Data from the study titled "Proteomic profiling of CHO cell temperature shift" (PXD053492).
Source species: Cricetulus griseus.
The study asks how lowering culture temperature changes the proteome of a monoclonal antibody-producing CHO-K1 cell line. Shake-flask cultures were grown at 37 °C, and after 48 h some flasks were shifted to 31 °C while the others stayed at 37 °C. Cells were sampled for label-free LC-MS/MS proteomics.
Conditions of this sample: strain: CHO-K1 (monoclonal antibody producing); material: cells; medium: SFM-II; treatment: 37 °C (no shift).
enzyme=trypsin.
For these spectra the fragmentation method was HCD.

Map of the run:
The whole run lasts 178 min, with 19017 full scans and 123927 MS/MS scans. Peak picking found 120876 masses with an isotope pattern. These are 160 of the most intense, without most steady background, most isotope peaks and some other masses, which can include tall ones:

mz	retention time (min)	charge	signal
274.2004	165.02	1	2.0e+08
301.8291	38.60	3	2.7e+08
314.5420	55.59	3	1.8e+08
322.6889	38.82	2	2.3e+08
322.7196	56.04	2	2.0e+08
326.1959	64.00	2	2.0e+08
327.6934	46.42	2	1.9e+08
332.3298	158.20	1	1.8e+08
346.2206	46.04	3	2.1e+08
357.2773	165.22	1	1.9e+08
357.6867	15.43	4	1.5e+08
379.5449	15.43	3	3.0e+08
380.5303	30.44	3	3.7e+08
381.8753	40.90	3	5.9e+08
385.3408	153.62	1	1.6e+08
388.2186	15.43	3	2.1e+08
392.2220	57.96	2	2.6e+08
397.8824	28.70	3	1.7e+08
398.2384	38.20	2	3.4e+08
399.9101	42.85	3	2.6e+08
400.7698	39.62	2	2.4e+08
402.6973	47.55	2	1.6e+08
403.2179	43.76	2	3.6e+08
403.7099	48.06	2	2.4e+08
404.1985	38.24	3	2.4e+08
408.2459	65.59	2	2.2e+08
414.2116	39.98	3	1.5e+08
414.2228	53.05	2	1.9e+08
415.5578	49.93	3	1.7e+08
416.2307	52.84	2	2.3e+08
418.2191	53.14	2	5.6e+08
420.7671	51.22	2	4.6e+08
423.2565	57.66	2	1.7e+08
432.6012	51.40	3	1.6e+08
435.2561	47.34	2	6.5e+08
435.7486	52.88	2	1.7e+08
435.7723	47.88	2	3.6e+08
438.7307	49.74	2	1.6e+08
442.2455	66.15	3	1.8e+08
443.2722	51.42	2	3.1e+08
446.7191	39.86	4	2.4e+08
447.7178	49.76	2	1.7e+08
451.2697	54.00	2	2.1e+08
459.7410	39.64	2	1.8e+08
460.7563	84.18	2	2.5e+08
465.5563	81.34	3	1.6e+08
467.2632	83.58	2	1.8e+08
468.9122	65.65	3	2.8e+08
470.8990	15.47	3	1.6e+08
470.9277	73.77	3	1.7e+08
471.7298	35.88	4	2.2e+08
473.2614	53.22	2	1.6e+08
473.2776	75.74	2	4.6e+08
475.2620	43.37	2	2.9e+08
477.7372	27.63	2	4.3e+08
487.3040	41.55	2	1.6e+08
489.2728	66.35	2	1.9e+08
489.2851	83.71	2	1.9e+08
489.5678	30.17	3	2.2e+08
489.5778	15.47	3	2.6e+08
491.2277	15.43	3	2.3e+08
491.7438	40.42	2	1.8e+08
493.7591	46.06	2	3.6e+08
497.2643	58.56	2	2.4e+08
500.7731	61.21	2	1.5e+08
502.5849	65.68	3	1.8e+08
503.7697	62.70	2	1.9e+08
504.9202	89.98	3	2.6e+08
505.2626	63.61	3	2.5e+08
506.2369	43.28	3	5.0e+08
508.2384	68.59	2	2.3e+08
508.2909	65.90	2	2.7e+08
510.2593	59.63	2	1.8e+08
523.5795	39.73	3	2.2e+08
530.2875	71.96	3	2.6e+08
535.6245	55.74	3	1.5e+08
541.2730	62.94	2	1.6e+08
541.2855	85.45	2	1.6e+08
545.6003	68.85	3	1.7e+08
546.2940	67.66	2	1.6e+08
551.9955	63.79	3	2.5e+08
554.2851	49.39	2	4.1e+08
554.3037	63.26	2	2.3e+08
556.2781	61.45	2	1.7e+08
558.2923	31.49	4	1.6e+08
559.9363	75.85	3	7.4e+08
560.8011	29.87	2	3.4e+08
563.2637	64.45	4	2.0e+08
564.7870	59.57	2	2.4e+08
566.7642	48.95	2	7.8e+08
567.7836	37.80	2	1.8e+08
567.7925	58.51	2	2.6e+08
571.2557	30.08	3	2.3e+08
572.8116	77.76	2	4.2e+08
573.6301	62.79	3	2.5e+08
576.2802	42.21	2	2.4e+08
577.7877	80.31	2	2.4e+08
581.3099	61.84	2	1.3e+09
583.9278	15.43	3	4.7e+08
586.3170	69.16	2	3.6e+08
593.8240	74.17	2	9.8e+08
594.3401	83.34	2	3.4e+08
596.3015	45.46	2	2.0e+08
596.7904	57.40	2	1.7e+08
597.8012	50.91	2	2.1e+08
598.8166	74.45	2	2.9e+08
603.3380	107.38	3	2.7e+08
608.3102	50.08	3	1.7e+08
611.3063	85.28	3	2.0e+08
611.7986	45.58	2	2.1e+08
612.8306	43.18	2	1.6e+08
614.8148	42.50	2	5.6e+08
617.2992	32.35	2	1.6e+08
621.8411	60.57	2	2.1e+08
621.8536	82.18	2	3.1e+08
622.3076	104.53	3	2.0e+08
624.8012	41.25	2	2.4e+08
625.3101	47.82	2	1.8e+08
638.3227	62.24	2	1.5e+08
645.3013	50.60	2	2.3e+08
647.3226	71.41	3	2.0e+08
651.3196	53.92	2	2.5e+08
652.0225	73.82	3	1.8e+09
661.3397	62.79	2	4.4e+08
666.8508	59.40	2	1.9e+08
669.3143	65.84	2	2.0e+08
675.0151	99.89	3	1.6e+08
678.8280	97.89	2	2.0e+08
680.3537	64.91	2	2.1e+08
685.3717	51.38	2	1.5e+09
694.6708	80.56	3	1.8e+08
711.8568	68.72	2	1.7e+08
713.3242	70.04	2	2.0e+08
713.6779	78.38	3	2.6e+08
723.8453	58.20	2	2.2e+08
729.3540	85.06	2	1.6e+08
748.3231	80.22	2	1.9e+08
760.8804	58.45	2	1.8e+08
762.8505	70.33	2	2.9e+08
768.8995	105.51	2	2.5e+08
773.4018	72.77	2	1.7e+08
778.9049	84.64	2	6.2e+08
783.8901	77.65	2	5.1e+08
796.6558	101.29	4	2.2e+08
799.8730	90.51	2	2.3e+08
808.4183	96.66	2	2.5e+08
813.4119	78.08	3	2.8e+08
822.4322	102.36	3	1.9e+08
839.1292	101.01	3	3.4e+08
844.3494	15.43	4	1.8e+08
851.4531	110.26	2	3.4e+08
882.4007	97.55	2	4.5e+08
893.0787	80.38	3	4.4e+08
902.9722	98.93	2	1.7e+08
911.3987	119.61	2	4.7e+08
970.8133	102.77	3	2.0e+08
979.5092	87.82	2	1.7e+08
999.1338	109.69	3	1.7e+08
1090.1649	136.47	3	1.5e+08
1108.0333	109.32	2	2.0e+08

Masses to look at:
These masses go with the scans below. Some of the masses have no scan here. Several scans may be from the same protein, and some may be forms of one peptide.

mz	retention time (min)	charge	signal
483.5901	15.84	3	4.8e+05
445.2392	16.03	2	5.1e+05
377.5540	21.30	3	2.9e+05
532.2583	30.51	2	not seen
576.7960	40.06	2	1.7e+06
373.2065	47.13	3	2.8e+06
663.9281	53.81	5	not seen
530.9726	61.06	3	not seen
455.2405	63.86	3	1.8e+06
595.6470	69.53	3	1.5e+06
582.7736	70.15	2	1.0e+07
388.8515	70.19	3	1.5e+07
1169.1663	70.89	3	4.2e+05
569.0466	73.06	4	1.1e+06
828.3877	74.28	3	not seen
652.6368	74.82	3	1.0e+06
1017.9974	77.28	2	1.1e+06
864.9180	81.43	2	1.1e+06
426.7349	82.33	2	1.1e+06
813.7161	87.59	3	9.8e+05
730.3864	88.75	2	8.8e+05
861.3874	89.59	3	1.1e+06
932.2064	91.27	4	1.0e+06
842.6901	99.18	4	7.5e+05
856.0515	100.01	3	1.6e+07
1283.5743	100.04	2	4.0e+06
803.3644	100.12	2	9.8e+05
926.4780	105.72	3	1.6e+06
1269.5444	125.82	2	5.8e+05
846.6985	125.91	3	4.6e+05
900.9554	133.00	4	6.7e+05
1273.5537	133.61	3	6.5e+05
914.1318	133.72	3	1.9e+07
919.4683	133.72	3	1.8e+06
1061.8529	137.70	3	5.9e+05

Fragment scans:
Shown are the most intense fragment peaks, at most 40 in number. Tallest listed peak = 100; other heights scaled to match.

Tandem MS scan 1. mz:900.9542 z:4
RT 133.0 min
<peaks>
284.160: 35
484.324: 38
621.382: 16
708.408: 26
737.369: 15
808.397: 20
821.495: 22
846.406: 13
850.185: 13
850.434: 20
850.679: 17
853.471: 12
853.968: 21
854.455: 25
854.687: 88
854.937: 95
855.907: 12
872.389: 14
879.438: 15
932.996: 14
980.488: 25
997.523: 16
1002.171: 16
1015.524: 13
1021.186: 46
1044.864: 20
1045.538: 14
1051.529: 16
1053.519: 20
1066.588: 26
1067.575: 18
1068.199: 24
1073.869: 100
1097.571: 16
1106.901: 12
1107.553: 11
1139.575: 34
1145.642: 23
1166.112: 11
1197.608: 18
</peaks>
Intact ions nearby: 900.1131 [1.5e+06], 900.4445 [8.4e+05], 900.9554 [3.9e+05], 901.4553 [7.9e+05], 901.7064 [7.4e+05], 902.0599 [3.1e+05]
Fragment ions: 284.160 [b3]; 484.324 [y4]; 621.382 [y5]; 708.408 [y6]; 821.495 [y7]; 853.471 [y15++]; 853.968 [y15++ iso1]; 1053.519 [b22++]; 1066.588 [y9]; 1197.608 [y10]
Plausible peptides:
1. SVPVSAGGEGETSLHSLEASPLGQLMNMLSHPVIR | 90%
Source protein: E3 ubiquitin-protein ligase HUWE1 (Huwe1, A0A9J7GK51)

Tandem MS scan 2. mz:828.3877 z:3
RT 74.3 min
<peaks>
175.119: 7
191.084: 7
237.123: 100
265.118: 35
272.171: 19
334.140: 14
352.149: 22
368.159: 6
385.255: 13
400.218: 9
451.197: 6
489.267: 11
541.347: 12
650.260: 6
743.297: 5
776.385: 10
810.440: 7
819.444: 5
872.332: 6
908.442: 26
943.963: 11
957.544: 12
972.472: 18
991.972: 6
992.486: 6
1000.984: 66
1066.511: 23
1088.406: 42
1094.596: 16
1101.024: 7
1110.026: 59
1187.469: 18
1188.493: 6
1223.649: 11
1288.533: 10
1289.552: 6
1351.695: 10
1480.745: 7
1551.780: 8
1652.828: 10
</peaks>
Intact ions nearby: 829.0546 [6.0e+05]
Fragment ions: 175.119 [y1]; 237.123 [a2]; 265.118 [b2]; 272.171 [y2]; 334.140 [b3-H2O]; 352.149 [b3]; 385.255 [y3]; 541.347 [y5]; 650.260 [b7-H2O]; 776.385 [y14++]; 908.442 [y16++]; 943.963 [y17++]; 957.544 [y9]; 972.472 [y18++]; 991.972 [y19-H2O++]; 992.486 [y19-NH3++]; 1000.984 [y19++]; 1066.511 [y20++]; 1094.596 [y10]; 1101.024 [y21-H2O++]; 1110.026 [y21++]; 1223.649 [y11]; 1351.695 [y12]; 1480.745 [y13]; 1551.780 [y14]; 1652.828 [y15]
Plausible peptides:
1. TYSMGGAYTAEQEHESSIGVIPR | 99%
Source protein: Kinesin family member 4 (Kif4a, A0A8C2ME11)

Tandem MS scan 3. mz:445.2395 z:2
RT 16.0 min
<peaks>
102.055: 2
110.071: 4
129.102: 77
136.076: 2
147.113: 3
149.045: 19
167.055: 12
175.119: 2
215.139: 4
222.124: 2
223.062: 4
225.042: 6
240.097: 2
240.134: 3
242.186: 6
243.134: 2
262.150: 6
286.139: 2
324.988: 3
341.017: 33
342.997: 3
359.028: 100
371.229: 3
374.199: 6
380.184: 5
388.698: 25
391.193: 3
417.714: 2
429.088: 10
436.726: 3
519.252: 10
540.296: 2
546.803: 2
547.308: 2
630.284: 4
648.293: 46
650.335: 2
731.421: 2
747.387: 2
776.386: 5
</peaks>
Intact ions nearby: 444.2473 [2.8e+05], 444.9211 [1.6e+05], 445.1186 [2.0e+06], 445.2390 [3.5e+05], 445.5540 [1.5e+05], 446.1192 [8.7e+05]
Fragment ions: 102.055 [immonium E]; 175.119 [y1]; 242.186 [b2]; 262.150 [y2]; 371.229 [b3]; 436.726 [prec-NH3++]; 519.252 [y4]; 630.284 [y5-H2O]; 648.293 [y5]
Plausible peptides:
1. KLEEQSR | 90%
Source protein: Putative ras and EF-hand domain-containing protein like protein (H671_2g5743, A0A061IFZ4)

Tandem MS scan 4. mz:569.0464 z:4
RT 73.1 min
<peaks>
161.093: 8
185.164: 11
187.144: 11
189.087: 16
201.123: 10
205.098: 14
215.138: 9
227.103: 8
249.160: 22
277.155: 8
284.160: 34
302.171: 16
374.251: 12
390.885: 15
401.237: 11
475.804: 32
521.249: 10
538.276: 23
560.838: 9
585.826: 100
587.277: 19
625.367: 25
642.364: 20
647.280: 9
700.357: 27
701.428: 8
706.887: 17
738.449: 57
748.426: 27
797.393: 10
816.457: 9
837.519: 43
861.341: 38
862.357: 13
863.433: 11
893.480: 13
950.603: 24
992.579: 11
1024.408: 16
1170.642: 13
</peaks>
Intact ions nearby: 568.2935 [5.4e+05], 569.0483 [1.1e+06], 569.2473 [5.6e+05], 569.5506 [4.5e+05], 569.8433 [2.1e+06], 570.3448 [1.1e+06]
Fragment ions: 205.098 [b2]; 374.251 [y3]; 390.885 [y10+++]; 585.826 [y10++]; 642.364 [y11++]; 647.280 [b6]; 700.357 [b19+++]; 701.428 [y6]; 706.887 [y12++]; 816.457 [y7]; 1170.642 [y10]
Plausible peptides:
1. FGAQQDTIEIPEKDLVDKAR | 90%
Source protein: DNA replication licensing factor MCM2 (Mcm2, G3H7V9)
Another precursor seems to contribute: STLVLHDLLK, charge 2, m/z 569.84; its peaks: 189.087 [b2]; 302.171 [b3]; 401.237 [b4]; 625.367 [y5]; 738.449 [y6]; 837.519 [y7]; 950.603 [y8]; 992.579 [b9]

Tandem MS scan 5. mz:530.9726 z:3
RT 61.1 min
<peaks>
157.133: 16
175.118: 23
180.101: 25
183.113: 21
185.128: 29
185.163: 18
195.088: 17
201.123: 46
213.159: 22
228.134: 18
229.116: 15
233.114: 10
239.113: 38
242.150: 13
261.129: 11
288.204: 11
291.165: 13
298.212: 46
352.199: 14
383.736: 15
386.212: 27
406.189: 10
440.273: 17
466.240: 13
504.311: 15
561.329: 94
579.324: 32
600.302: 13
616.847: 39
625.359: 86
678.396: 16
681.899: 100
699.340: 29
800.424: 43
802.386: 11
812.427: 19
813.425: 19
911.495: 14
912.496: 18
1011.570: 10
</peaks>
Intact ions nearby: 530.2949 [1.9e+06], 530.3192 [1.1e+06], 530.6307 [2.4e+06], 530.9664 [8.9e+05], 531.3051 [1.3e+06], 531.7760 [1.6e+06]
Fragment ions: 175.118 [y1]; 185.163 [int VL-CO]; 201.123 [a2]; 213.159 [int VL]; 229.116 [b2]; 242.150 [int LQ]; 383.736 [y7++]; 440.273 [y8++]; 504.311 [y9++]; 561.329 [y10++]; 616.847 [y11-NH3++]; 625.359 [y11++]; 681.899 [y12++]
Plausible peptides:
1. EVLQNQLGIRPPAR | 99%
Source protein: E3 ubiquitin-protein ligase HUWE1 (Huwe1, A0A9J7GK51)

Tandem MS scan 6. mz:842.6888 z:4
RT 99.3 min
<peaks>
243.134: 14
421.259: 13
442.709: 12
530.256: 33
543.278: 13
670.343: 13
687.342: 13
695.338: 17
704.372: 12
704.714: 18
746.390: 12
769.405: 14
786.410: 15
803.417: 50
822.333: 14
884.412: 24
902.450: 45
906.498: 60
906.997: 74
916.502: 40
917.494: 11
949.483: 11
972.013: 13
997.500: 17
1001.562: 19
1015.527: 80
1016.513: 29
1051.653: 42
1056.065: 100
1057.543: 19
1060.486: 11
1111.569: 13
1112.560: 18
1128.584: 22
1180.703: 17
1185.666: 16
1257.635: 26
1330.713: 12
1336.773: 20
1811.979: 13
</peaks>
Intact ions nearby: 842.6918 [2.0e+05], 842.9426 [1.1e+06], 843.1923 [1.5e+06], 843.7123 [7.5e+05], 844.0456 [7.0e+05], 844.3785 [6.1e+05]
Fragment ions: 243.134 [int LE]; 421.259 [y7++]; 442.709 [b9-H2O++]; 543.278 [b5]; 704.372 [y19+++]; 884.412 [b9-H2O]; 906.498 [y16++]; 906.997 [y16++ iso1]; 972.013 [y17++]; 997.500 [b10-H2O]; 1051.653 [y9]; 1056.065 [y19++]; 1111.569 [b11-NH3]; 1128.584 [b11]; 1180.703 [y10]; 1257.635 [b12]; 1336.773 [y12]; 1811.979 [y16]
Plausible peptides:
1. KDEGLTNGSILEPAMPNTYGVEPLPQEVLKK | 90%
Source protein: DNA replication licensing factor MCM2 (Mcm2, G3H7V9)

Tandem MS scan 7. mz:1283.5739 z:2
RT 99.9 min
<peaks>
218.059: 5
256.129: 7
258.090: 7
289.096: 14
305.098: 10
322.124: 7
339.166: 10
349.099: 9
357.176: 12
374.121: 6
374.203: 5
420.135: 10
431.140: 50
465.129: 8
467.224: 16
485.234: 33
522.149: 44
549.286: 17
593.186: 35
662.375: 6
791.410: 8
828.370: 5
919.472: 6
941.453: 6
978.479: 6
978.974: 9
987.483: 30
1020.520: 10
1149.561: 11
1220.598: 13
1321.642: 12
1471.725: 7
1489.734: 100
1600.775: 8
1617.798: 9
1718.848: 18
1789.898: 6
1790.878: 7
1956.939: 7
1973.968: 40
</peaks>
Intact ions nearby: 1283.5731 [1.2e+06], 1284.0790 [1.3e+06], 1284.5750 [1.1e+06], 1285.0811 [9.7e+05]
Fragment ions: 218.059 [int C[Carbamidomethyl]G]; 256.129 [int APS]; 289.096 [int C[Carbamidomethyl]GA]; 305.098 [b2]; 349.099 [int MC[Carbamidomethyl]G]; 357.176 [int PSAT]; 420.135 [int MC[Carbamidomethyl]GA]; 465.129 [b3]; 485.234 [int PSATQ]; 522.149 [b4]; 549.286 [y5]; 593.186 [b5]; 662.375 [y6]; 791.410 [y7]; 919.472 [y8]; 978.479 [y19-H2O++]; 978.974 [y19-NH3++]; 987.483 [y19++]; 1020.520 [y9]; 1149.561 [y10]; 1220.598 [y11]; 1321.642 [y12]; 1471.725 [y14-H2O]; 1489.734 [y14]; 1600.775 [y15-NH3]; 1617.798 [y15]; 1718.848 [y16]; 1956.939 [y19-NH3]; 1973.968 [y19]
Plausible peptides:
1. [Acetyl]-MMC[Carbamidomethyl]GAPSATQPATAETQEISDTVK | 99%
Source protein: Cystatin-B (Cstb, G3IKQ6)

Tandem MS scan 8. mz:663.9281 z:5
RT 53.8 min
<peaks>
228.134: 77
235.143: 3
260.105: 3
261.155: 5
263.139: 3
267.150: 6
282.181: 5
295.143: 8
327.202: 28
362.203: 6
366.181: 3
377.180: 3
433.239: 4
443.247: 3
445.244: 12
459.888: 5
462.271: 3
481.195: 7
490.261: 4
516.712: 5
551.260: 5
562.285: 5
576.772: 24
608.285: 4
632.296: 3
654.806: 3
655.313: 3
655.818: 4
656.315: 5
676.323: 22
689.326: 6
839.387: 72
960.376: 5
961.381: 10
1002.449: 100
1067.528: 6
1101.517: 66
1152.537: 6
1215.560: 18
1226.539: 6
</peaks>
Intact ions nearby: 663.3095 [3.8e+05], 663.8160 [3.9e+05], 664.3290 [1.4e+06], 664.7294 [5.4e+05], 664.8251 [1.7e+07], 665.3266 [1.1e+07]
Fragment ions: 443.247 [b4]; 459.888 [y12+++]; 576.772 [y10++]; 632.296 [y11-NH3++]; 689.326 [y12++]; 839.387 [y15++]; 1152.537 [y10]
Plausible peptides:
1. VTELIESLNQKPQSAGDQPQPTDTSHTTHR | 60%
Source protein: DnaJ heat shock protein family (Hsp40) member B12 (Dnajb12, G3HJ29), if the peptide is right
Another precursor seems to contribute: INVYYNEATGGK, charge 2, m/z 664.83; its peaks: 228.134 [b2]; 261.155 [y3]; 327.202 [b3]; 362.203 [y4]; 433.239 [y5]; 562.285 [y6]; 676.323 [y7]; 1002.449 [y9]; 1101.517 [y10]; 1215.560 [y11]

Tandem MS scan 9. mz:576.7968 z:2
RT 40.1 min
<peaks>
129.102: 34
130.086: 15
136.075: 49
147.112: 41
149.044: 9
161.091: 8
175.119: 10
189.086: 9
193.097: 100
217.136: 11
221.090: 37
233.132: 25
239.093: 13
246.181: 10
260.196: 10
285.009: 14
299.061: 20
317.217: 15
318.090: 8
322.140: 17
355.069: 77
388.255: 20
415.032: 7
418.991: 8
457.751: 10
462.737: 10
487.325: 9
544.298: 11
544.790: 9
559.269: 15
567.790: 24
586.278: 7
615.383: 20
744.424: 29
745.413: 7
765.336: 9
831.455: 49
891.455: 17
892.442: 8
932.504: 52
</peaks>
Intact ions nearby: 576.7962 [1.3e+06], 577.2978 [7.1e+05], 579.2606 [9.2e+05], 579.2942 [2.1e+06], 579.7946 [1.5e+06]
Fragment ions: 129.102 [y1-H2O]; 130.086 [y1-NH3]; 136.075 [immonium Y]; 147.112 [y1]; 161.091 [int TS-CO]; 189.086 [int TS]; 193.097 [a2]; 221.090 [b2]; 246.181 [y2]; 317.217 [y3]; 322.140 [b3]; 388.255 [y4]; 457.751 [y9-H2O++]; 487.325 [y5]; 567.790 [prec-H2O++]; 615.383 [y6]; 744.424 [y7]; 765.336 [b7]; 831.455 [y8]; 932.504 [y9]
Plausible peptides:
1. GYTSEQVAAVK | 99%
Source protein: DnaJ heat shock protein family (Hsp40) member B12 (Dnajb12, G3HJ29)

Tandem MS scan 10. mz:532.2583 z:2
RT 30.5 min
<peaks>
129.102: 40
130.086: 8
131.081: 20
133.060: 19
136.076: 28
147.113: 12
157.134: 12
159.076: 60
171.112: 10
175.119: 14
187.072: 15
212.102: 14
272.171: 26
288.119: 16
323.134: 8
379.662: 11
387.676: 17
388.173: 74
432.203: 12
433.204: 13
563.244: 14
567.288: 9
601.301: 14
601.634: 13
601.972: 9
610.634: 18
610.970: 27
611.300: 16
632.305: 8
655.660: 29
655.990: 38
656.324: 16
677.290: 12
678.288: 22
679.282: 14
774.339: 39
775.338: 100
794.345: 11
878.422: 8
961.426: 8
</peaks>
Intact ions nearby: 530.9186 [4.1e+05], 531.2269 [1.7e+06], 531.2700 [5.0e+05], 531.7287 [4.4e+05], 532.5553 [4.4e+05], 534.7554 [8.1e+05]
Fragment ions: none
Plausible peptides: not identified

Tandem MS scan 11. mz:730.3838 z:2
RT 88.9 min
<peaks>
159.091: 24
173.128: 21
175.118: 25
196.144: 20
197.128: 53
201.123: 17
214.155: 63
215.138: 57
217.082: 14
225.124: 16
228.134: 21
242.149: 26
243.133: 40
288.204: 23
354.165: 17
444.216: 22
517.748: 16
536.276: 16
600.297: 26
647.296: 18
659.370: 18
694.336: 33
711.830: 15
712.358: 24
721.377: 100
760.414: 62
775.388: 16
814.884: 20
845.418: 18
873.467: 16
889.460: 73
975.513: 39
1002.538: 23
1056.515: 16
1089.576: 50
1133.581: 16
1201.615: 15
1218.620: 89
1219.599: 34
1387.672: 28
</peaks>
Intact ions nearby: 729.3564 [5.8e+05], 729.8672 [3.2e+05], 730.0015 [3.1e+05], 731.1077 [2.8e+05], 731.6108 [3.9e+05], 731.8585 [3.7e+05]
Fragment ions: 173.128 [int SL-CO]; 175.118 [y1]; 201.123 [int SL]; 214.155 [a2]; 215.138 [int IE-CO]; 217.082 [int ES]; 225.124 [b2-NH3]; 242.149 [b2]; 243.133 [int IE]; 288.204 [y2]; 354.165 [b3-NH3]; 659.370 [y5]; 721.377 [prec-H2O++]; 760.414 [y6]; 889.460 [y7]; 1002.538 [y8]; 1089.576 [y9]; 1218.620 [y10]
Plausible peptides:
1. QIESLETELELR | 99%
Source protein: Kinesin family member 4 (Kif4a, A0A8C2ME11)

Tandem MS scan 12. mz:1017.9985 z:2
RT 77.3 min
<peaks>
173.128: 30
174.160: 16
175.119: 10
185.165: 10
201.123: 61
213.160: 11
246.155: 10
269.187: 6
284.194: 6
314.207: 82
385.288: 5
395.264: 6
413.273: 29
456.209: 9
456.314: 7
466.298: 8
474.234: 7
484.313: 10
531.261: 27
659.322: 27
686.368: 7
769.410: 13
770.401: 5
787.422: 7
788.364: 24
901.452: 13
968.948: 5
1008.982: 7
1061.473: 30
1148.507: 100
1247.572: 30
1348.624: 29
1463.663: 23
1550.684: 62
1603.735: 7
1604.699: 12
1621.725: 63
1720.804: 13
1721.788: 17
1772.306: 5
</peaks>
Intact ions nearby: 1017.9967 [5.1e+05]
Fragment ions: 173.128 [a2]; 175.119 [y1]; 185.165 [int VL-CO]; 201.123 [b2]; 213.160 [int VL]; 246.155 [y2]; 284.194 [int LVA]; 314.207 [b3]; 395.264 [b4-H2O]; 413.273 [b4]; 456.314 [a5]; 466.298 [b5-H2O]; 474.234 [y4]; 484.313 [b5]; 531.261 [y5]; 659.322 [y6]; 686.368 [b7]; 769.410 [b8-H2O]; 787.422 [b8]; 788.364 [y7]; 901.452 [y8]; 1008.982 [prec-NH3++]; 1061.473 [y9]; 1148.507 [y10]; 1247.572 [y11]; 1348.624 [y12]; 1463.663 [y13]; 1550.684 [y14]; 1603.735 [y15-H2O]; 1604.699 [y15-NH3]; 1621.725 [y15]; 1720.804 [y16]
Plausible peptides:
1. TVLVASDTVSC[Carbamidomethyl]LEQGNNAR at M+1 | 99%
Source protein: Kinesin family member 4 (Kif4a, A0A8C2ME11)

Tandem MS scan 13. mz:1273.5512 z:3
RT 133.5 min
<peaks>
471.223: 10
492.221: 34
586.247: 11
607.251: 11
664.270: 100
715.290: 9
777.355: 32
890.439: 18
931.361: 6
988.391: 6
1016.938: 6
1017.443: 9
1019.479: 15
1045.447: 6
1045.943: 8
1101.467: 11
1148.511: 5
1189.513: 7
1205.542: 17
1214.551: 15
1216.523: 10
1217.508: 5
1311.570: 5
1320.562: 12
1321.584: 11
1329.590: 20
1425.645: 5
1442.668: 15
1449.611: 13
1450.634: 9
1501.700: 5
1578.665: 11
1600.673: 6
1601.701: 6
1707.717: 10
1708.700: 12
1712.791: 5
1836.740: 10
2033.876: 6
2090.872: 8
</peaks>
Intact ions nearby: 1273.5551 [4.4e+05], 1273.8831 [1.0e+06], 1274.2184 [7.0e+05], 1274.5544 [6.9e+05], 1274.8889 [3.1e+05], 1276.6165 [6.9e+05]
Fragment ions: 471.223 [int PPFE]; 492.221 [y4]; 586.247 [int PPFED]; 607.251 [y5]; 664.270 [y6]; 715.290 [int PPFEDE]; 777.355 [y7]; 890.439 [y8]; 1016.938 [y18++]; 1017.443 [y18++ iso1]; 1019.479 [y9]; 1045.447 [y19++]; 1045.943 [y19++ iso1]; 1101.467 [y20-NH3++]; 1148.511 [y10]; 1205.542 [y11]; 1311.570 [b12-H2O]; 1320.562 [y12]; 1321.584 [y25-H2O++]; 1329.590 [b12]; 1442.668 [b13]; 1449.611 [y13]; 1578.665 [y14]; 1707.717 [y15]; 1836.740 [y16]
Plausible peptides:
1. DLPPFEDESEGLLGTEGPVEEEEDGEELIGDGMER | 99%
Source protein: DNA replication licensing factor MCM2 (Mcm2, G3H7V9)

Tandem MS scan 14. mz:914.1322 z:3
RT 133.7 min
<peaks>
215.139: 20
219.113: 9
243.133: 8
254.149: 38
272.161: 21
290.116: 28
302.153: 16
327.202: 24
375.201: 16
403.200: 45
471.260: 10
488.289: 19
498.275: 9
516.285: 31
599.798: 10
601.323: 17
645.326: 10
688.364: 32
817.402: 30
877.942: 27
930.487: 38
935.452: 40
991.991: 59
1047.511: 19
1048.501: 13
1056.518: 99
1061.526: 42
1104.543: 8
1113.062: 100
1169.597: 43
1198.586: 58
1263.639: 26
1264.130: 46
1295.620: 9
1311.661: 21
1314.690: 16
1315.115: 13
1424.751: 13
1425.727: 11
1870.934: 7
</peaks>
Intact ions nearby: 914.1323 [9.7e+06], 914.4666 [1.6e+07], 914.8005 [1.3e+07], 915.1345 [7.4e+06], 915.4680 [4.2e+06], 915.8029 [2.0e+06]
Fragment ions: 215.139 [b2]; 243.133 [int LE]; 254.149 [b3-H2O]; 272.161 [b3]; 290.116 [int TGM]; 302.153 [int GML]; 403.200 [b4]; 488.289 [a5]; 498.275 [b5-H2O]; 516.285 [b5]; 599.798 [y10++]; 601.323 [y5]; 688.364 [y6]; 817.402 [y7]; 877.942 [y15++]; 930.487 [y8]; 935.452 [y16++]; 991.991 [y17++]; 1047.511 [y18-H2O++]; 1056.518 [y18++]; 1061.526 [y9]; 1104.543 [y19-NH3++]; 1113.062 [y19++]; 1169.597 [y20++]; 1198.586 [y10]; 1263.639 [y22++]; 1264.130 [y22++ iso1]; 1311.661 [y11]; 1424.751 [y12]
Plausible peptides:
1. ITGMLLEIDNSELLHMLESPESLR | 99%
Source protein: Polyadenylate-binding protein (Pabpc1, A0A3L7ISI1)

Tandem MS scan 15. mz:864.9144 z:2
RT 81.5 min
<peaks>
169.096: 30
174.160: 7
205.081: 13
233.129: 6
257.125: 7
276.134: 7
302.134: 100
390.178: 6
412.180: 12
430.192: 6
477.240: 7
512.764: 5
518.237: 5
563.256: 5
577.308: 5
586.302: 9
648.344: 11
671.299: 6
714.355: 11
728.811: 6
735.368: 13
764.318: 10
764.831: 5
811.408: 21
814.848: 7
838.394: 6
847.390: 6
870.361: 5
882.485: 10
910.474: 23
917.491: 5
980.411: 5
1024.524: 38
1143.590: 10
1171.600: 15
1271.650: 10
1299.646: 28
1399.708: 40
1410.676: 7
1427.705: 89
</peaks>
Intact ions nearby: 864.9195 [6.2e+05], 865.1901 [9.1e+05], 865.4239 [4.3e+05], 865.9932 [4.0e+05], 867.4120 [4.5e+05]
Fragment ions: 169.096 [int PA]; 205.081 [y2]; 257.125 [int QQ]; 276.134 [int FQ]; 302.134 [y3]; 390.178 [int NFQ]; 412.180 [y4-H2O]; 430.192 [y4]; 512.764 [b9++]; 518.237 [int NFQQ]; 577.308 [b5]; 586.302 [b10++]; 648.344 [b6]; 714.355 [b12++]; 811.408 [b7]; 882.485 [a8]; 910.474 [b8]; 1024.524 [b9]; 1271.650 [a11]; 1299.646 [b11]; 1399.708 [a12]; 1410.676 [b12-NH3]; 1427.705 [b12]
Plausible peptides:
1. RSLGYAYVNFQQPAD | 99%
Source protein: Polyadenylate-binding protein (Pabpc1, A0A3L7ISI1)

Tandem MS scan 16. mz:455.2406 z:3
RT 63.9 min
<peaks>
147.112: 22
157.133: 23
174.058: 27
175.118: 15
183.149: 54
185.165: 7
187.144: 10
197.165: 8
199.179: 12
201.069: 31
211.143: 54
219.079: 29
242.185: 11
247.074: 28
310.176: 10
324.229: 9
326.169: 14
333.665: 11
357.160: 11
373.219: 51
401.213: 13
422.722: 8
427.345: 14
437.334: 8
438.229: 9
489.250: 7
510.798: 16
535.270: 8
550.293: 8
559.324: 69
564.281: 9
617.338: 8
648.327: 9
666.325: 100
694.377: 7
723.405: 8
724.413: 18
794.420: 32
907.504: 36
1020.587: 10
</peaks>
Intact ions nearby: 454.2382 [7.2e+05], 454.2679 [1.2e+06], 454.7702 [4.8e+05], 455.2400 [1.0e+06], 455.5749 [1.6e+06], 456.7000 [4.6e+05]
Fragment ions: 147.112 [y1]; 183.149 [int PL-CO]; 211.143 [int PL]; 219.079 [a2]; 242.185 [int IK]; 247.074 [b2]; 310.176 [y2]; 324.229 [int PLI]; 326.169 [int DPL]; 333.665 [y5++]; 357.160 [int PMQ]; 373.219 [y9+++]; 438.229 [y3]; 510.798 [y8++]; 559.324 [y9++]; 666.325 [y5]; 794.420 [y6]; 907.504 [y7]; 1020.587 [y8]
Plausible peptides:
1. MDPLIKPMQYK | 99%
Source protein: Ubiquitin carboxyl-terminal hydrolase (Usp15, A0A061IRA2)

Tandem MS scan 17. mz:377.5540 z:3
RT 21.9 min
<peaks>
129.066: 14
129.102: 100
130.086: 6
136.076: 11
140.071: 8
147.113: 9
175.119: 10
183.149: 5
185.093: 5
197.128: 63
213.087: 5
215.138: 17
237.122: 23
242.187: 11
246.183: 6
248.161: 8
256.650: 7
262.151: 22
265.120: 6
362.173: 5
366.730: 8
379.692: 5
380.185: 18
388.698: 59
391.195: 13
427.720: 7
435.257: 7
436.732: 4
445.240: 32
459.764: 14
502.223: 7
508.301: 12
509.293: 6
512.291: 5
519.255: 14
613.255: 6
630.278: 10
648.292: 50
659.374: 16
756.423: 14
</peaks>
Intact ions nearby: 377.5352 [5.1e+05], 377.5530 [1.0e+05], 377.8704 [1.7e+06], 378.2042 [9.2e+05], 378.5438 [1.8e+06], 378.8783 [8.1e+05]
Against scan 3, this peptide measures about 241.18 Da heavier. The peaks in common include scan 3's y1, y2, y4 and y5.
Fragment ions: 175.119 [y1]; 242.187 [b2]; 262.151 [y2]; 435.257 [b7++]; 436.732 [y7-NH3++]; 445.240 [y7++]; 502.223 [y4-NH3]; 509.293 [y8++]; 519.255 [y4]; 630.278 [y5-H2O]; 648.292 [y5]
Plausible peptides:
1. LKKLEEQSR | 95%
Source protein: Putative ras and EF-hand domain-containing protein like protein (H671_2g5743, A0A061IFZ4)

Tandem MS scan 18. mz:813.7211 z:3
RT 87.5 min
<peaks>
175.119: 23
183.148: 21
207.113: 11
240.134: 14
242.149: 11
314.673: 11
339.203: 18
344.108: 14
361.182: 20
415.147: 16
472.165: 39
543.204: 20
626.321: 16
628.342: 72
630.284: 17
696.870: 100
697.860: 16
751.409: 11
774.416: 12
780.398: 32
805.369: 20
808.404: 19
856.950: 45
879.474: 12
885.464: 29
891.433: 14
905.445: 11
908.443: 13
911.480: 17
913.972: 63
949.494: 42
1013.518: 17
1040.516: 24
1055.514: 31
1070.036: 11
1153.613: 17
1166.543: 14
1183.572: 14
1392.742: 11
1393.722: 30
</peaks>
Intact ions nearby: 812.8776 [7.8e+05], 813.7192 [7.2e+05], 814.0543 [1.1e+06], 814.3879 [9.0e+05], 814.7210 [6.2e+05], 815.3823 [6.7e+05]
Fragment ions: 780.398 [y6]; 891.433 [y7-NH3]; 908.443 [y7]; 1055.514 [y8]; 1166.543 [y9-NH3]; 1183.572 [y9]; 1393.722 [y11]
Plausible peptides:
1. MTQNDSQLQPIQFQYQDNIK | 90%
Source protein: Kinesin family member 4 (Kif4a, A0A8C2ME11)

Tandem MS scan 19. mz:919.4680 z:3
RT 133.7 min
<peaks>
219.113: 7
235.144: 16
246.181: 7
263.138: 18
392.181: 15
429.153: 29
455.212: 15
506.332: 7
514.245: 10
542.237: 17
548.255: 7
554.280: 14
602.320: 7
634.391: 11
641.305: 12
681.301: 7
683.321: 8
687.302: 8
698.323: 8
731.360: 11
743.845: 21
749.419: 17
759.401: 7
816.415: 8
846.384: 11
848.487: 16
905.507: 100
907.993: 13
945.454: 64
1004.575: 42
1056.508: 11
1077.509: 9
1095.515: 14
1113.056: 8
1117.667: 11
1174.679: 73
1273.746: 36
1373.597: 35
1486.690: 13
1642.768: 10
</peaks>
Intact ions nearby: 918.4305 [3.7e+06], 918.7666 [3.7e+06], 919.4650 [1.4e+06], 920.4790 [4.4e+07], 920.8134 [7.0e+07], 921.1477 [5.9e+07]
Fragment ions: 1056.508 [y18++]; 1113.056 [y19++]
Plausible peptides:
1. ITGM[Oxidation]LLEIDNSELLHMLESPESLR | 40%
2. ITGMLLEIDNSELLHM[Oxidation]LESPESLR | 15%
Too few site-determining ions to place the modification firmly.
Source protein: Polyadenylate-binding protein (Pabpc1, A0A3L7ISI1), if the peptide is right

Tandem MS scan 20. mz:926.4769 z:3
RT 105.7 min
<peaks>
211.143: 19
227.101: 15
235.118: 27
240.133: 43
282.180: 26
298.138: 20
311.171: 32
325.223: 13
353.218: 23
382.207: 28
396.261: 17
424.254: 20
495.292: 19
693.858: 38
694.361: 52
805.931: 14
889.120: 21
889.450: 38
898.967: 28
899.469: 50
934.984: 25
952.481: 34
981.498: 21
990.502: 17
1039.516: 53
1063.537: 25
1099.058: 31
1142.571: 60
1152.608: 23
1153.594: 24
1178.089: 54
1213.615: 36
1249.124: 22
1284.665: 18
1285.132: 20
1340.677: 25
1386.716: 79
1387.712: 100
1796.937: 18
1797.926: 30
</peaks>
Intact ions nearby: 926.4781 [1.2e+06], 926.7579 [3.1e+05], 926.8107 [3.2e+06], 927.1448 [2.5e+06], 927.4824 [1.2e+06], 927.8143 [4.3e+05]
Fragment ions: 211.143 [b2]; 240.133 [int PAA]; 282.180 [b3]; 298.138 [int APE]; 311.171 [int PAAA]; 325.223 [a4]; 353.218 [b4]; 382.207 [int PAAAA]; 396.261 [a5]; 424.254 [b5]; 495.292 [b6]; 693.858 [y12++]; 694.361 [y12++ iso1]; 898.967 [y16++]; 899.469 [y16++ iso1]; 952.481 [y8]; 981.498 [b11]; 1039.516 [y9]; 1152.608 [y10]; 1386.716 [y12]; 1387.712 [y12 iso1]; 1796.937 [y16]; 1797.926 [y16 iso1]
Plausible peptides:
1. LPAAAASAEQAPEALPHLSPEALGYFR | 90%
Source protein: NOP9 nucleolar protein (Nop9, A0A8C2MLV3)

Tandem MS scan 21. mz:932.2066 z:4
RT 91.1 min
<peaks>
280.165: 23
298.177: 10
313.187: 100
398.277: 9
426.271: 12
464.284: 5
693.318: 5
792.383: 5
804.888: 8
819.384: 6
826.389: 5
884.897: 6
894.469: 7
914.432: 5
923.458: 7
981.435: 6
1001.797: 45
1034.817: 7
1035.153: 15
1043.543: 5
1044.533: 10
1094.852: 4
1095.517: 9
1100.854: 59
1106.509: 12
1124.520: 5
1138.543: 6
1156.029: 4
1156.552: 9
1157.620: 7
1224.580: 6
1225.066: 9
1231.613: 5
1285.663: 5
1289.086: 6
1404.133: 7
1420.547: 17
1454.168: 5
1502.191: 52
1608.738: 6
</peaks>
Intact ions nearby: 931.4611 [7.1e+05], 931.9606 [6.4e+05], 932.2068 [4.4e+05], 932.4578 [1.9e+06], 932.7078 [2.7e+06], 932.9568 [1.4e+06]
Fragment ions: 280.165 [int PTV-H2O]; 298.177 [int PTV]; 313.187 [b3]; 398.277 [a4]; 426.271 [b4]; 693.318 [int PVTEEH]; 804.888 [y14++]; 884.897 [y15++]; 894.469 [y8]; 1001.797 [y27+++]; 1034.817 [y28+++]; 1035.153 [y28+++ iso1]; 1100.854 [y30+++]; 1106.509 [y20++]; 1124.520 [y10]; 1138.543 [y31+++]; 1156.029 [y21++]; 1289.086 [y23++]; 1404.133 [y25++]; 1502.191 [y27++]
Plausible peptides:
1. IQALPTVPVTEEHVGSGLEC[Carbamidomethyl]PVC[Carbamidomethyl]KDDYALGESVR | 90%
Source protein: E3 ubiquitin-protein ligase RNF126 (Rnf126, A0A3L7HHR6)

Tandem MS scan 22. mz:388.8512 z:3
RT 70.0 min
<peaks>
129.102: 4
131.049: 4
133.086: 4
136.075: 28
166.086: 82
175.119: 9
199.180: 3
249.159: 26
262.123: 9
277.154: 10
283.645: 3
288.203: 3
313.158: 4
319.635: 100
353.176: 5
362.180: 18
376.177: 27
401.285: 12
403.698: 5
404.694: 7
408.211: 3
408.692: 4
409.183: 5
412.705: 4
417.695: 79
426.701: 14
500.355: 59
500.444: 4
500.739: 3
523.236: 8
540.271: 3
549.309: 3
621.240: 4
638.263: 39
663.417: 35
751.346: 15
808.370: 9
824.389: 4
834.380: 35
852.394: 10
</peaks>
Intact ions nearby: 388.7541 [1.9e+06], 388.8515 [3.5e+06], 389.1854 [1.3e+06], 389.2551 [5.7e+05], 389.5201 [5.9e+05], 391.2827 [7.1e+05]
Fragment ions: 166.086 [y1]; 262.123 [b4++]; 313.158 [y2]; 319.635 [b5++]; 376.177 [b6++]; 408.211 [b3]; 417.695 [b7-H2O++]; 426.701 [b7++]; 523.236 [b4]; 621.240 [b5-NH3]; 638.263 [b5]; 751.346 [b6]; 834.380 [b7-H2O]; 852.394 [b7]
Plausible peptides:
1. NRHDDLTFF | 99%
Source protein: Cystatin-B (Cstb, G3IKQ6)

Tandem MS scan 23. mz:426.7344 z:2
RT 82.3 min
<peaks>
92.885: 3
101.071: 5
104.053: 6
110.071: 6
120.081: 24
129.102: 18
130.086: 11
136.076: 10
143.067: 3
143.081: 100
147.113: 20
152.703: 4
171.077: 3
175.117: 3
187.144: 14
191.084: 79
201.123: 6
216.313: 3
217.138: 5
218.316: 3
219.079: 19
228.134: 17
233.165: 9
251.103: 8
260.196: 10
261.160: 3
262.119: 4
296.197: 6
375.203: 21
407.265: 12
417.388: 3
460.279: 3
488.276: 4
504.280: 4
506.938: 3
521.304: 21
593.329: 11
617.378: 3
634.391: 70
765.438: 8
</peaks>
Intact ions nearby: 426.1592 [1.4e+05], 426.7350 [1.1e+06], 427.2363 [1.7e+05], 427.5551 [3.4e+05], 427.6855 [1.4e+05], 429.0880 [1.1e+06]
Fragment ions: 104.053 [immonium M]; 120.081 [immonium F]; 129.102 [y1-H2O]; 130.086 [y1-NH3]; 147.113 [y1]; 191.084 [a2]; 219.079 [b2]; 228.134 [int LN]; 260.196 [y2]; 261.160 [y4++]; 262.119 [int NF]; 375.203 [int LNF]; 407.265 [y3]; 504.280 [y4-NH3]; 521.304 [y4]; 634.391 [y5]; 765.438 [y6]
Plausible peptides:
1. SMLNFLK | 99%
Source protein: E3 ubiquitin-protein ligase HUWE1 (Huwe1, A0A9J7GK51)

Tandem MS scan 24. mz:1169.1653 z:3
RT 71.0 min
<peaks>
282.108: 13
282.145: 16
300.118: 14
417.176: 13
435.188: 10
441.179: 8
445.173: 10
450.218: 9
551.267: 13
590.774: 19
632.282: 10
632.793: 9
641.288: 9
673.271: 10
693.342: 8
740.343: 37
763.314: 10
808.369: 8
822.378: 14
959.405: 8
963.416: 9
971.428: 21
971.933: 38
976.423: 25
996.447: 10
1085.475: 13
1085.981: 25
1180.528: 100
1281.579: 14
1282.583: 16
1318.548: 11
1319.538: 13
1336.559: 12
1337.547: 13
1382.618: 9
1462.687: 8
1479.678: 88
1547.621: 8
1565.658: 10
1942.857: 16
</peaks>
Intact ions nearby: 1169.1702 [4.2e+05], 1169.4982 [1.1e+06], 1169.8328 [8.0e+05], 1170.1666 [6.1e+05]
Fragment ions: 300.118 [b3-H2O]; 441.179 [int PMPD]; 450.218 [y4]; 551.267 [y5]; 590.774 [y12++]; 632.282 [y13-H2O++]; 641.288 [y13++]; 693.342 [y7]; 740.343 [y15++]; 763.314 [b7]; 808.369 [y8]; 959.405 [b9-NH3]; 971.428 [y19++]; 971.933 [y19++ iso1]; 976.423 [b9]; 996.447 [y10]; 1085.475 [y21++]; 1085.981 [y21++ iso1]; 1180.528 [y12]; 1281.579 [y13]; 1282.583 [y13 iso1]; 1318.548 [b13-H2O]; 1319.538 [b13-NH3]; 1336.559 [b13]; 1382.618 [y14]; 1479.678 [y15]; 1547.621 [b15-NH3]
Plausible peptides:
1. TTDSTEQNVSDGTPMPDSYPTTPSSTDAATSESK | 90%
Source protein: E3 ubiquitin-protein ligase HUWE1 (Huwe1, A0A9J7GK51)

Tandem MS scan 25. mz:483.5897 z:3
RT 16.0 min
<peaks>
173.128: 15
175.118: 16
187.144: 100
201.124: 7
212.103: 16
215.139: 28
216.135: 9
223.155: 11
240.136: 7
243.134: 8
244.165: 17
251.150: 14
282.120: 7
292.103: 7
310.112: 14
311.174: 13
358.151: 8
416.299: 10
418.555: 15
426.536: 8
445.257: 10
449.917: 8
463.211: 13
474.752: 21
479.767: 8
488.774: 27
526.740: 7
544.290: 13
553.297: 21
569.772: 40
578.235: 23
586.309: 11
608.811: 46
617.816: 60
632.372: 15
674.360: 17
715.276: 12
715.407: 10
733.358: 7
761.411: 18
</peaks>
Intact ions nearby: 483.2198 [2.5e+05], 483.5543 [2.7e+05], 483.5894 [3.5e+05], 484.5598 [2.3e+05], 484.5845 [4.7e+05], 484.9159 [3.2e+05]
Fragment ions: 175.118 [y1]; 187.144 [a2]; 215.139 [b2]; 216.135 [int SK]; 243.134 [int LE]; 416.299 [y3]; 445.257 [y7++]; 479.767 [y8-H2O++]; 488.774 [y8++]; 544.290 [y9-H2O++]; 553.297 [y9++]; 608.811 [y10-H2O++]; 617.816 [y10++]; 632.372 [y5]; 674.360 [y11++]; 761.411 [y6]
Plausible peptides:
1. TLEESKETDIKR | 99%
Source protein: E3 ubiquitin-protein ligase HUWE1 (Huwe1, A0A9J7GK51)

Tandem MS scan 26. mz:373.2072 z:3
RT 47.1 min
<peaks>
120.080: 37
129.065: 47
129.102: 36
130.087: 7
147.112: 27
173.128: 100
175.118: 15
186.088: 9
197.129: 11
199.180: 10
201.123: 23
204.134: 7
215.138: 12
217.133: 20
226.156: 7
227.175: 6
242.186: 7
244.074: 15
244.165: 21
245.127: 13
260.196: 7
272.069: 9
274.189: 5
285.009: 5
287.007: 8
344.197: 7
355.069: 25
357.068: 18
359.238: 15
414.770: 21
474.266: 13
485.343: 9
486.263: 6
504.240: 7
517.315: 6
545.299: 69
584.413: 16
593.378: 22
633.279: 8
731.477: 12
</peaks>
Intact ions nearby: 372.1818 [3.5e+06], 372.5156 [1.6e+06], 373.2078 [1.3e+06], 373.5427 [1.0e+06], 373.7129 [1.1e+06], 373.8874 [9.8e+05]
Fragment ions: 120.080 [immonium F]; 129.102 [y1-H2O]; 130.087 [y1-NH3]; 147.112 [y1]; 226.156 [y2-H2O]; 244.165 [y2]; 272.069 [b2-H2O]; 344.197 [int PFV]; 414.770 [y7++]; 485.343 [y4]; 584.413 [y5]; 731.477 [y6]
Plausible peptides:
1. EC[Carbamidomethyl]PFVIKPK | 99%
Source protein: E3 ubiquitin-protein ligase HUWE1 (Huwe1, A0A9J7GK51)

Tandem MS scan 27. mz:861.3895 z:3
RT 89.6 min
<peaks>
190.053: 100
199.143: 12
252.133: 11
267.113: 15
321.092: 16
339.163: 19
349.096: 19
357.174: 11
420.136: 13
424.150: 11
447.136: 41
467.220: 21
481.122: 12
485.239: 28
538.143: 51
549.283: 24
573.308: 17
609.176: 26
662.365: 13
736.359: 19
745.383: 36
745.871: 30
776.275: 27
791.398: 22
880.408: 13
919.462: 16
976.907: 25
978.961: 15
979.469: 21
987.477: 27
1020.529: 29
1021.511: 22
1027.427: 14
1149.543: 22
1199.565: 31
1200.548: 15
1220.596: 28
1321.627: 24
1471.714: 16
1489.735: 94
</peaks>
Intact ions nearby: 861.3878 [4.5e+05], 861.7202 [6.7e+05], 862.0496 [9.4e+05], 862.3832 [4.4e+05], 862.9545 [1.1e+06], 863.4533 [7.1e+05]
Against scan 7, the neutral mass is about 16.01 Da heavier. Recurring here: scan 7's y7, y8, y9, y10, y11, y12, y14 and y19++.
Fragment ions: 190.053 [b1]; 321.092 [b2]; 349.096 [int MC[Carbamidomethyl]G]; 357.174 [int PSAT]; 420.136 [int MC[Carbamidomethyl]GA]; 481.122 [b3]; 538.143 [b4]; 549.283 [y5]; 609.176 [b5]; 662.365 [y6]; 736.359 [y14-H2O++]; 745.383 [y14++]; 791.398 [y7]; 919.462 [y8]; 978.961 [y19-NH3++]; 979.469 [y19-NH3++ iso1]; 987.477 [y19++]; 1020.529 [y9]; 1149.543 [y10]; 1220.596 [y11]; 1321.627 [y12]; 1471.714 [y14-H2O]; 1489.735 [y14]
Plausible peptides:
1. [Acetyl]-M[Oxidation]MC[Carbamidomethyl]GAPSATQPATAETQEISDTVK | 80%
2. [Acetyl]-MM[Oxidation]C[Carbamidomethyl]GAPSATQPATAETQEISDTVK | 10%
Too few site-determining ions to place the modification firmly.
Source protein: Cystatin-B (Cstb, G3IKQ6)

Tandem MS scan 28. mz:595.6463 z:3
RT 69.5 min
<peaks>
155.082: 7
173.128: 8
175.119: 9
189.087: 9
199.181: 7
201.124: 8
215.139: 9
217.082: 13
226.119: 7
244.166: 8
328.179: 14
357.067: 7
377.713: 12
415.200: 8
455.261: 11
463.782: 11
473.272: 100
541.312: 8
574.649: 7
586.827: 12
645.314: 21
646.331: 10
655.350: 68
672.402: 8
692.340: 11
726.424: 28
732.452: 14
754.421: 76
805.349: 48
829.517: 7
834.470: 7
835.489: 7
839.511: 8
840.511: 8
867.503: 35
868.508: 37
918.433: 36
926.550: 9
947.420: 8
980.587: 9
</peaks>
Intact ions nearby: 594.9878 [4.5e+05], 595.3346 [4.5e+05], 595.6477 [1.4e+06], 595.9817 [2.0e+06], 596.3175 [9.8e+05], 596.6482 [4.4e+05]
Fragment ions: 155.082 [int PG]; 201.124 [y2-NH3]; 328.179 [b6++]; 377.713 [b7++]; 455.261 [y5-H2O]; 473.272 [y5]; 541.312 [b5]; 645.314 [y7]; 655.350 [b6]; 726.424 [a7]; 754.421 [b7]; 805.349 [y8]; 839.511 [a8]; 867.503 [b8]; 868.508 [b8 iso1]; 918.433 [y9]; 980.587 [b9]
Plausible peptides:
1. VRGDINVLLC[Carbamidomethyl]GDPGTAK | 90%
Source protein: DNA replication licensing factor MCM2 (Mcm2, G3H7V9)

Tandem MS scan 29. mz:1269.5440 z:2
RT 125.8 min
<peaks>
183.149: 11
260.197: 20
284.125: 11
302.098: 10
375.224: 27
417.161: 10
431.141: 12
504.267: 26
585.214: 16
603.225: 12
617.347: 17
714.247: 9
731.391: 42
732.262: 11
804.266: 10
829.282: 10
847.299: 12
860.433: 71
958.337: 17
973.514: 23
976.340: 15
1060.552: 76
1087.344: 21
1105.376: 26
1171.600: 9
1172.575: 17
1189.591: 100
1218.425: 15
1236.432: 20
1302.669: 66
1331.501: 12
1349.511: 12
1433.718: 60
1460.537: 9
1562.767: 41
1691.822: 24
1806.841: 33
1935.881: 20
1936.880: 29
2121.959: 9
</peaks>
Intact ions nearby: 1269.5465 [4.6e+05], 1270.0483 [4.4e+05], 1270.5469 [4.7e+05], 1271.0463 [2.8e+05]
Fragment ions: 260.197 [y2]; 284.125 [b3-H2O]; 302.098 [int EDG]; 375.224 [y3]; 417.161 [b4]; 431.141 [int EDGE]; 504.267 [y4]; 585.214 [b6-H2O]; 603.225 [b6]; 617.347 [y5]; 714.247 [b7-H2O]; 731.391 [y6]; 732.262 [b7]; 829.282 [b8-H2O]; 847.299 [b8]; 860.433 [y7]; 958.337 [b9-H2O]; 973.514 [y8]; 976.340 [b9]; 1060.552 [y9]; 1105.376 [b10]; 1171.600 [y10-H2O]; 1172.575 [y10-NH3]; 1189.591 [y10]; 1218.425 [b11-H2O]; 1236.432 [b11]; 1302.669 [y11]; 1331.501 [b12-H2O]; 1349.511 [b12]; 1433.718 [y12]; 1460.537 [b13-H2O]; 1562.767 [y13]; 1691.822 [y14]; 1806.841 [y15]; 1935.881 [y16]; 1936.880 [y16 iso1]; 2121.959 [y18]
Plausible peptides:
1. ATEDGEEDEEMIESIENLEDLK | 99%
Source protein: DNA replication licensing factor MCM2 (Mcm2, G3H7V9)

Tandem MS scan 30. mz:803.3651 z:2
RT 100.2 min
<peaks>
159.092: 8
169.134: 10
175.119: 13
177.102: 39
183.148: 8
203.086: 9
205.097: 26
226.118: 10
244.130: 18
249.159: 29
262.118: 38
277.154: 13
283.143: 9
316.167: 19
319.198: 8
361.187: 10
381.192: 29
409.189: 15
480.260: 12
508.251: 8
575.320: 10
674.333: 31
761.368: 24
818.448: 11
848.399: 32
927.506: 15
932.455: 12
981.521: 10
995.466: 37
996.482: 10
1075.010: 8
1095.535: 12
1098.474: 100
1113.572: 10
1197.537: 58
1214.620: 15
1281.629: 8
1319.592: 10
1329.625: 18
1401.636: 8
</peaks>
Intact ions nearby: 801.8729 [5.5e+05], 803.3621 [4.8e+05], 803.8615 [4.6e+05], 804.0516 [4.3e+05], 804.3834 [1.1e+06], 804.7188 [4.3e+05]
Fragment ions: 177.102 [a2]; 203.086 [int VC]; 205.097 [b2]; 262.118 [b3]; 319.198 [y3]; 381.192 [y7++]; 409.189 [b4]; 480.260 [a5]; 508.251 [b5]; 674.333 [y6]; 761.368 [y7]; 848.399 [y8]; 995.466 [y9]; 1098.474 [y10]; 1197.537 [y11]; 1401.636 [y13]
Plausible peptides:
1. GFGFVCFSSPEEATK | 99%
Source protein: Polyadenylate-binding protein (Pabpc1, A0A3L7ISI1)

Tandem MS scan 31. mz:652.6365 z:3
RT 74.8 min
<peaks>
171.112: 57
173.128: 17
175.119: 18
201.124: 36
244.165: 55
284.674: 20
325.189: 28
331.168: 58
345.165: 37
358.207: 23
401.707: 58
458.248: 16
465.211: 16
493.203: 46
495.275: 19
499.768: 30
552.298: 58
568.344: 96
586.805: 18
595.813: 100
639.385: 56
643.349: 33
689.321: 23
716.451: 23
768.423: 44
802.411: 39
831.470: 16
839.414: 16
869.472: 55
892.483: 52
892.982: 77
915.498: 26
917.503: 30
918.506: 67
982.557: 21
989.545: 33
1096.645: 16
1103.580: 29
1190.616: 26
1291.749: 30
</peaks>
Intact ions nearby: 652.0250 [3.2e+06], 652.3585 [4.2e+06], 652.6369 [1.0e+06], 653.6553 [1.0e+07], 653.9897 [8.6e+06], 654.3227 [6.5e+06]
Fragment ions: 175.119 [y1]; 201.124 [a2]
Plausible peptides:
1. DLMGHIVEFSQDQHGSR | 60%
Source protein: a variant or close relative of Pumilio homolog 1 (Pum1, A0A9J7FAF3), if the peptide is right
Another precursor seems to contribute: VAPEEHPVLLTEAPLNPK, charge 3, m/z 652.02; its peaks: 171.112 [b2]; 244.165 [y2]; 358.207 [y3]; 568.344 [y5]; 639.385 [y6]; 768.423 [y7]; 869.472 [y8]; 982.557 [y9]

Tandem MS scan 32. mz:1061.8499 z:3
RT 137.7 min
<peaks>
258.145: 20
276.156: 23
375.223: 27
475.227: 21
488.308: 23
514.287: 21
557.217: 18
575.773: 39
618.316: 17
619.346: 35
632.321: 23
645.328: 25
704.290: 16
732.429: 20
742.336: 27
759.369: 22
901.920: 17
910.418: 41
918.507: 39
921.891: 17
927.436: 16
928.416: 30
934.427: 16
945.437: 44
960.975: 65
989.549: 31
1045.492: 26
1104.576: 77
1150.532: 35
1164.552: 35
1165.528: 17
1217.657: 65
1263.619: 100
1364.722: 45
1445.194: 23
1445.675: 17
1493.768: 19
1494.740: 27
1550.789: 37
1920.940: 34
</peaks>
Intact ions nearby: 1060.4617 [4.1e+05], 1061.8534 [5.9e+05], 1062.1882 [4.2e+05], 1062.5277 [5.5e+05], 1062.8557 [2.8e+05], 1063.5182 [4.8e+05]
Fragment ions: 258.145 [y2-H2O]; 276.156 [y2]; 375.223 [y3]; 488.308 [y4]; 557.217 [int PDGTGE]; 575.773 [b11++]; 619.346 [y5]; 632.321 [b12++]; 732.429 [y6]; 910.418 [b18++]; 918.507 [y7]; 960.975 [y17++]; 989.549 [y8]; 1104.576 [y9]; 1150.532 [b11]; 1217.657 [y10]; 1263.619 [b12]; 1364.722 [y11]; 1493.768 [y12]; 1550.789 [y13]; 1920.940 [y17]
Plausible peptides:
1. VPVSEGLEHSDLPDGTGEFLDAWLMLVEK | 99%
Source protein: E3 ubiquitin-protein ligase HUWE1 (Huwe1, A0A9J7GK51)

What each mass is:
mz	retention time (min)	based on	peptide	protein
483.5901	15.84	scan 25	TLEESKETDIKR	Huwe1
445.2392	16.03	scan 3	KLEEQSR	Putative ras and EF-hand domain-containing protein like protein (A0A061IFZ4)
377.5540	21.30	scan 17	LKKLEEQSR	Putative ras and EF-hand domain-containing protein like protein (A0A061IFZ4)
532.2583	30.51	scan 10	no label	-
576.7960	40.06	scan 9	GYTSEQVAAVK	Dnajb12
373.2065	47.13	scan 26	EC[Carbamidomethyl]PFVIKPK	Huwe1
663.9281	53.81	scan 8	VTELIESLNQKPQSAGDQPQPTDTSHTTHR (uncertain)	Dnajb12, if the peptide is right
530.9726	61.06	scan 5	EVLQNQLGIRPPAR	Huwe1
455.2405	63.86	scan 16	MDPLIKPMQYK	Usp15
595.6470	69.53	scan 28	VRGDINVLLC[Carbamidomethyl]GDPGTAK	Mcm2
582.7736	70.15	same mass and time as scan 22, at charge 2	NRHDDLTFF	Cstb
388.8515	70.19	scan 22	NRHDDLTFF	Cstb
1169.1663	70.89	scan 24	TTDSTEQNVSDGTPMPDSYPTTPSSTDAATSESK	Huwe1
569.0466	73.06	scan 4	FGAQQDTIEIPEKDLVDKAR	Mcm2
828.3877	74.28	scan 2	TYSMGGAYTAEQEHESSIGVIPR	Kif4a
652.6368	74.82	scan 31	DLMGHIVEFSQDQHGSR (uncertain)	a variant or close relative of Pum1, if the peptide is right
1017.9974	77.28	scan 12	TVLVASDTVSC[Carbamidomethyl]LEQGNNAR at M+1	Kif4a
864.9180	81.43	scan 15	RSLGYAYVNFQQPAD	Pabpc1
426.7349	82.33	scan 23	SMLNFLK	Huwe1
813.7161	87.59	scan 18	MTQNDSQLQPIQFQYQDNIK	Kif4a
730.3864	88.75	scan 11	QIESLETELELR	Kif4a
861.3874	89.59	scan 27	[Acetyl]-M[Oxidation]MC[Carbamidomethyl]GAPSATQPATAETQEISDTVK (site uncertain)	Cstb
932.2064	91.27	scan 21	IQALPTVPVTEEHVGSGLEC[Carbamidomethyl]PVC[Carbamidomethyl]KDDYALGESVR	Rnf126
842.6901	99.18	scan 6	KDEGLTNGSILEPAMPNTYGVEPLPQEVLKK	Mcm2
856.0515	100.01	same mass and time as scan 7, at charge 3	[Acetyl]-MMC[Carbamidomethyl]GAPSATQPATAETQEISDTVK	Cstb
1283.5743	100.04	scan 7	[Acetyl]-MMC[Carbamidomethyl]GAPSATQPATAETQEISDTVK	Cstb
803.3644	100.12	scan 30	GFGFVCFSSPEEATK	Pabpc1
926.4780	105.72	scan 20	LPAAAASAEQAPEALPHLSPEALGYFR	Nop9
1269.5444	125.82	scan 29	ATEDGEEDEEMIESIENLEDLK	Mcm2
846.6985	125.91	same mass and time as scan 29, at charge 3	ATEDGEEDEEMIESIENLEDLK	Mcm2
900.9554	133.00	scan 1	SVPVSAGGEGETSLHSLEASPLGQLMNMLSHPVIR	Huwe1
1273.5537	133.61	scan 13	DLPPFEDESEGLLGTEGPVEEEEDGEELIGDGMER	Mcm2
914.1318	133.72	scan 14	ITGMLLEIDNSELLHMLESPESLR	Pabpc1
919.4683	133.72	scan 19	ITGM[Oxidation]LLEIDNSELLHMLESPESLR (only a guess)	Pabpc1, if the peptide is right
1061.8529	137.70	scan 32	VPVSEGLEHSDLPDGTGEFLDAWLMLVEK	Huwe1

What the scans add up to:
- Scans 1, 5, 23, 24, 25, 26 and 32: 7 peptides of E3 ubiquitin-protein ligase HUWE1 (Huwe1, A0A9J7GK51). These scans cover residues 470-478, 580-586, 1248-1276, 1771-1782, 2795-2828, 3052-3065 and 3484-3518 of its 4447 residues.
- Scans 2, 11, 12 and 18: 4 peptides of Kinesin family member 4 (Kif4a, A0A8C2ME11). These scans cover residues 95-117, 181-199, 547-566 and 823-834 of its 1231 residues.
- Scans 3 and 17: 2 peptides of Putative ras and EF-hand domain-containing protein like protein (H671_2g5743, A0A061IFZ4). These scans cover residues 223-231 of its 746 residues.
- Scans 4, 6, 13, 28 and 29: 5 peptides of DNA replication licensing factor MCM2 (Mcm2, G3H7V9). These scans cover residues 46-80, 158-179, 514-530, 693-723 and 852-871 of its 905 residues.
- Scans 7, 22 and 27: 2 peptides of Cystatin-B (Cstb, G3IKQ6). These scans cover residues 1-24 and 90-98 of its 98 residues.
- Scans 14, 15 and 30: 3 peptides of Polyadenylate-binding protein (Pabpc1, A0A3L7ISI1). These scans cover residues 50-64, 334-348 and 581-604 of its 636 residues. Scan 19 may belong here too.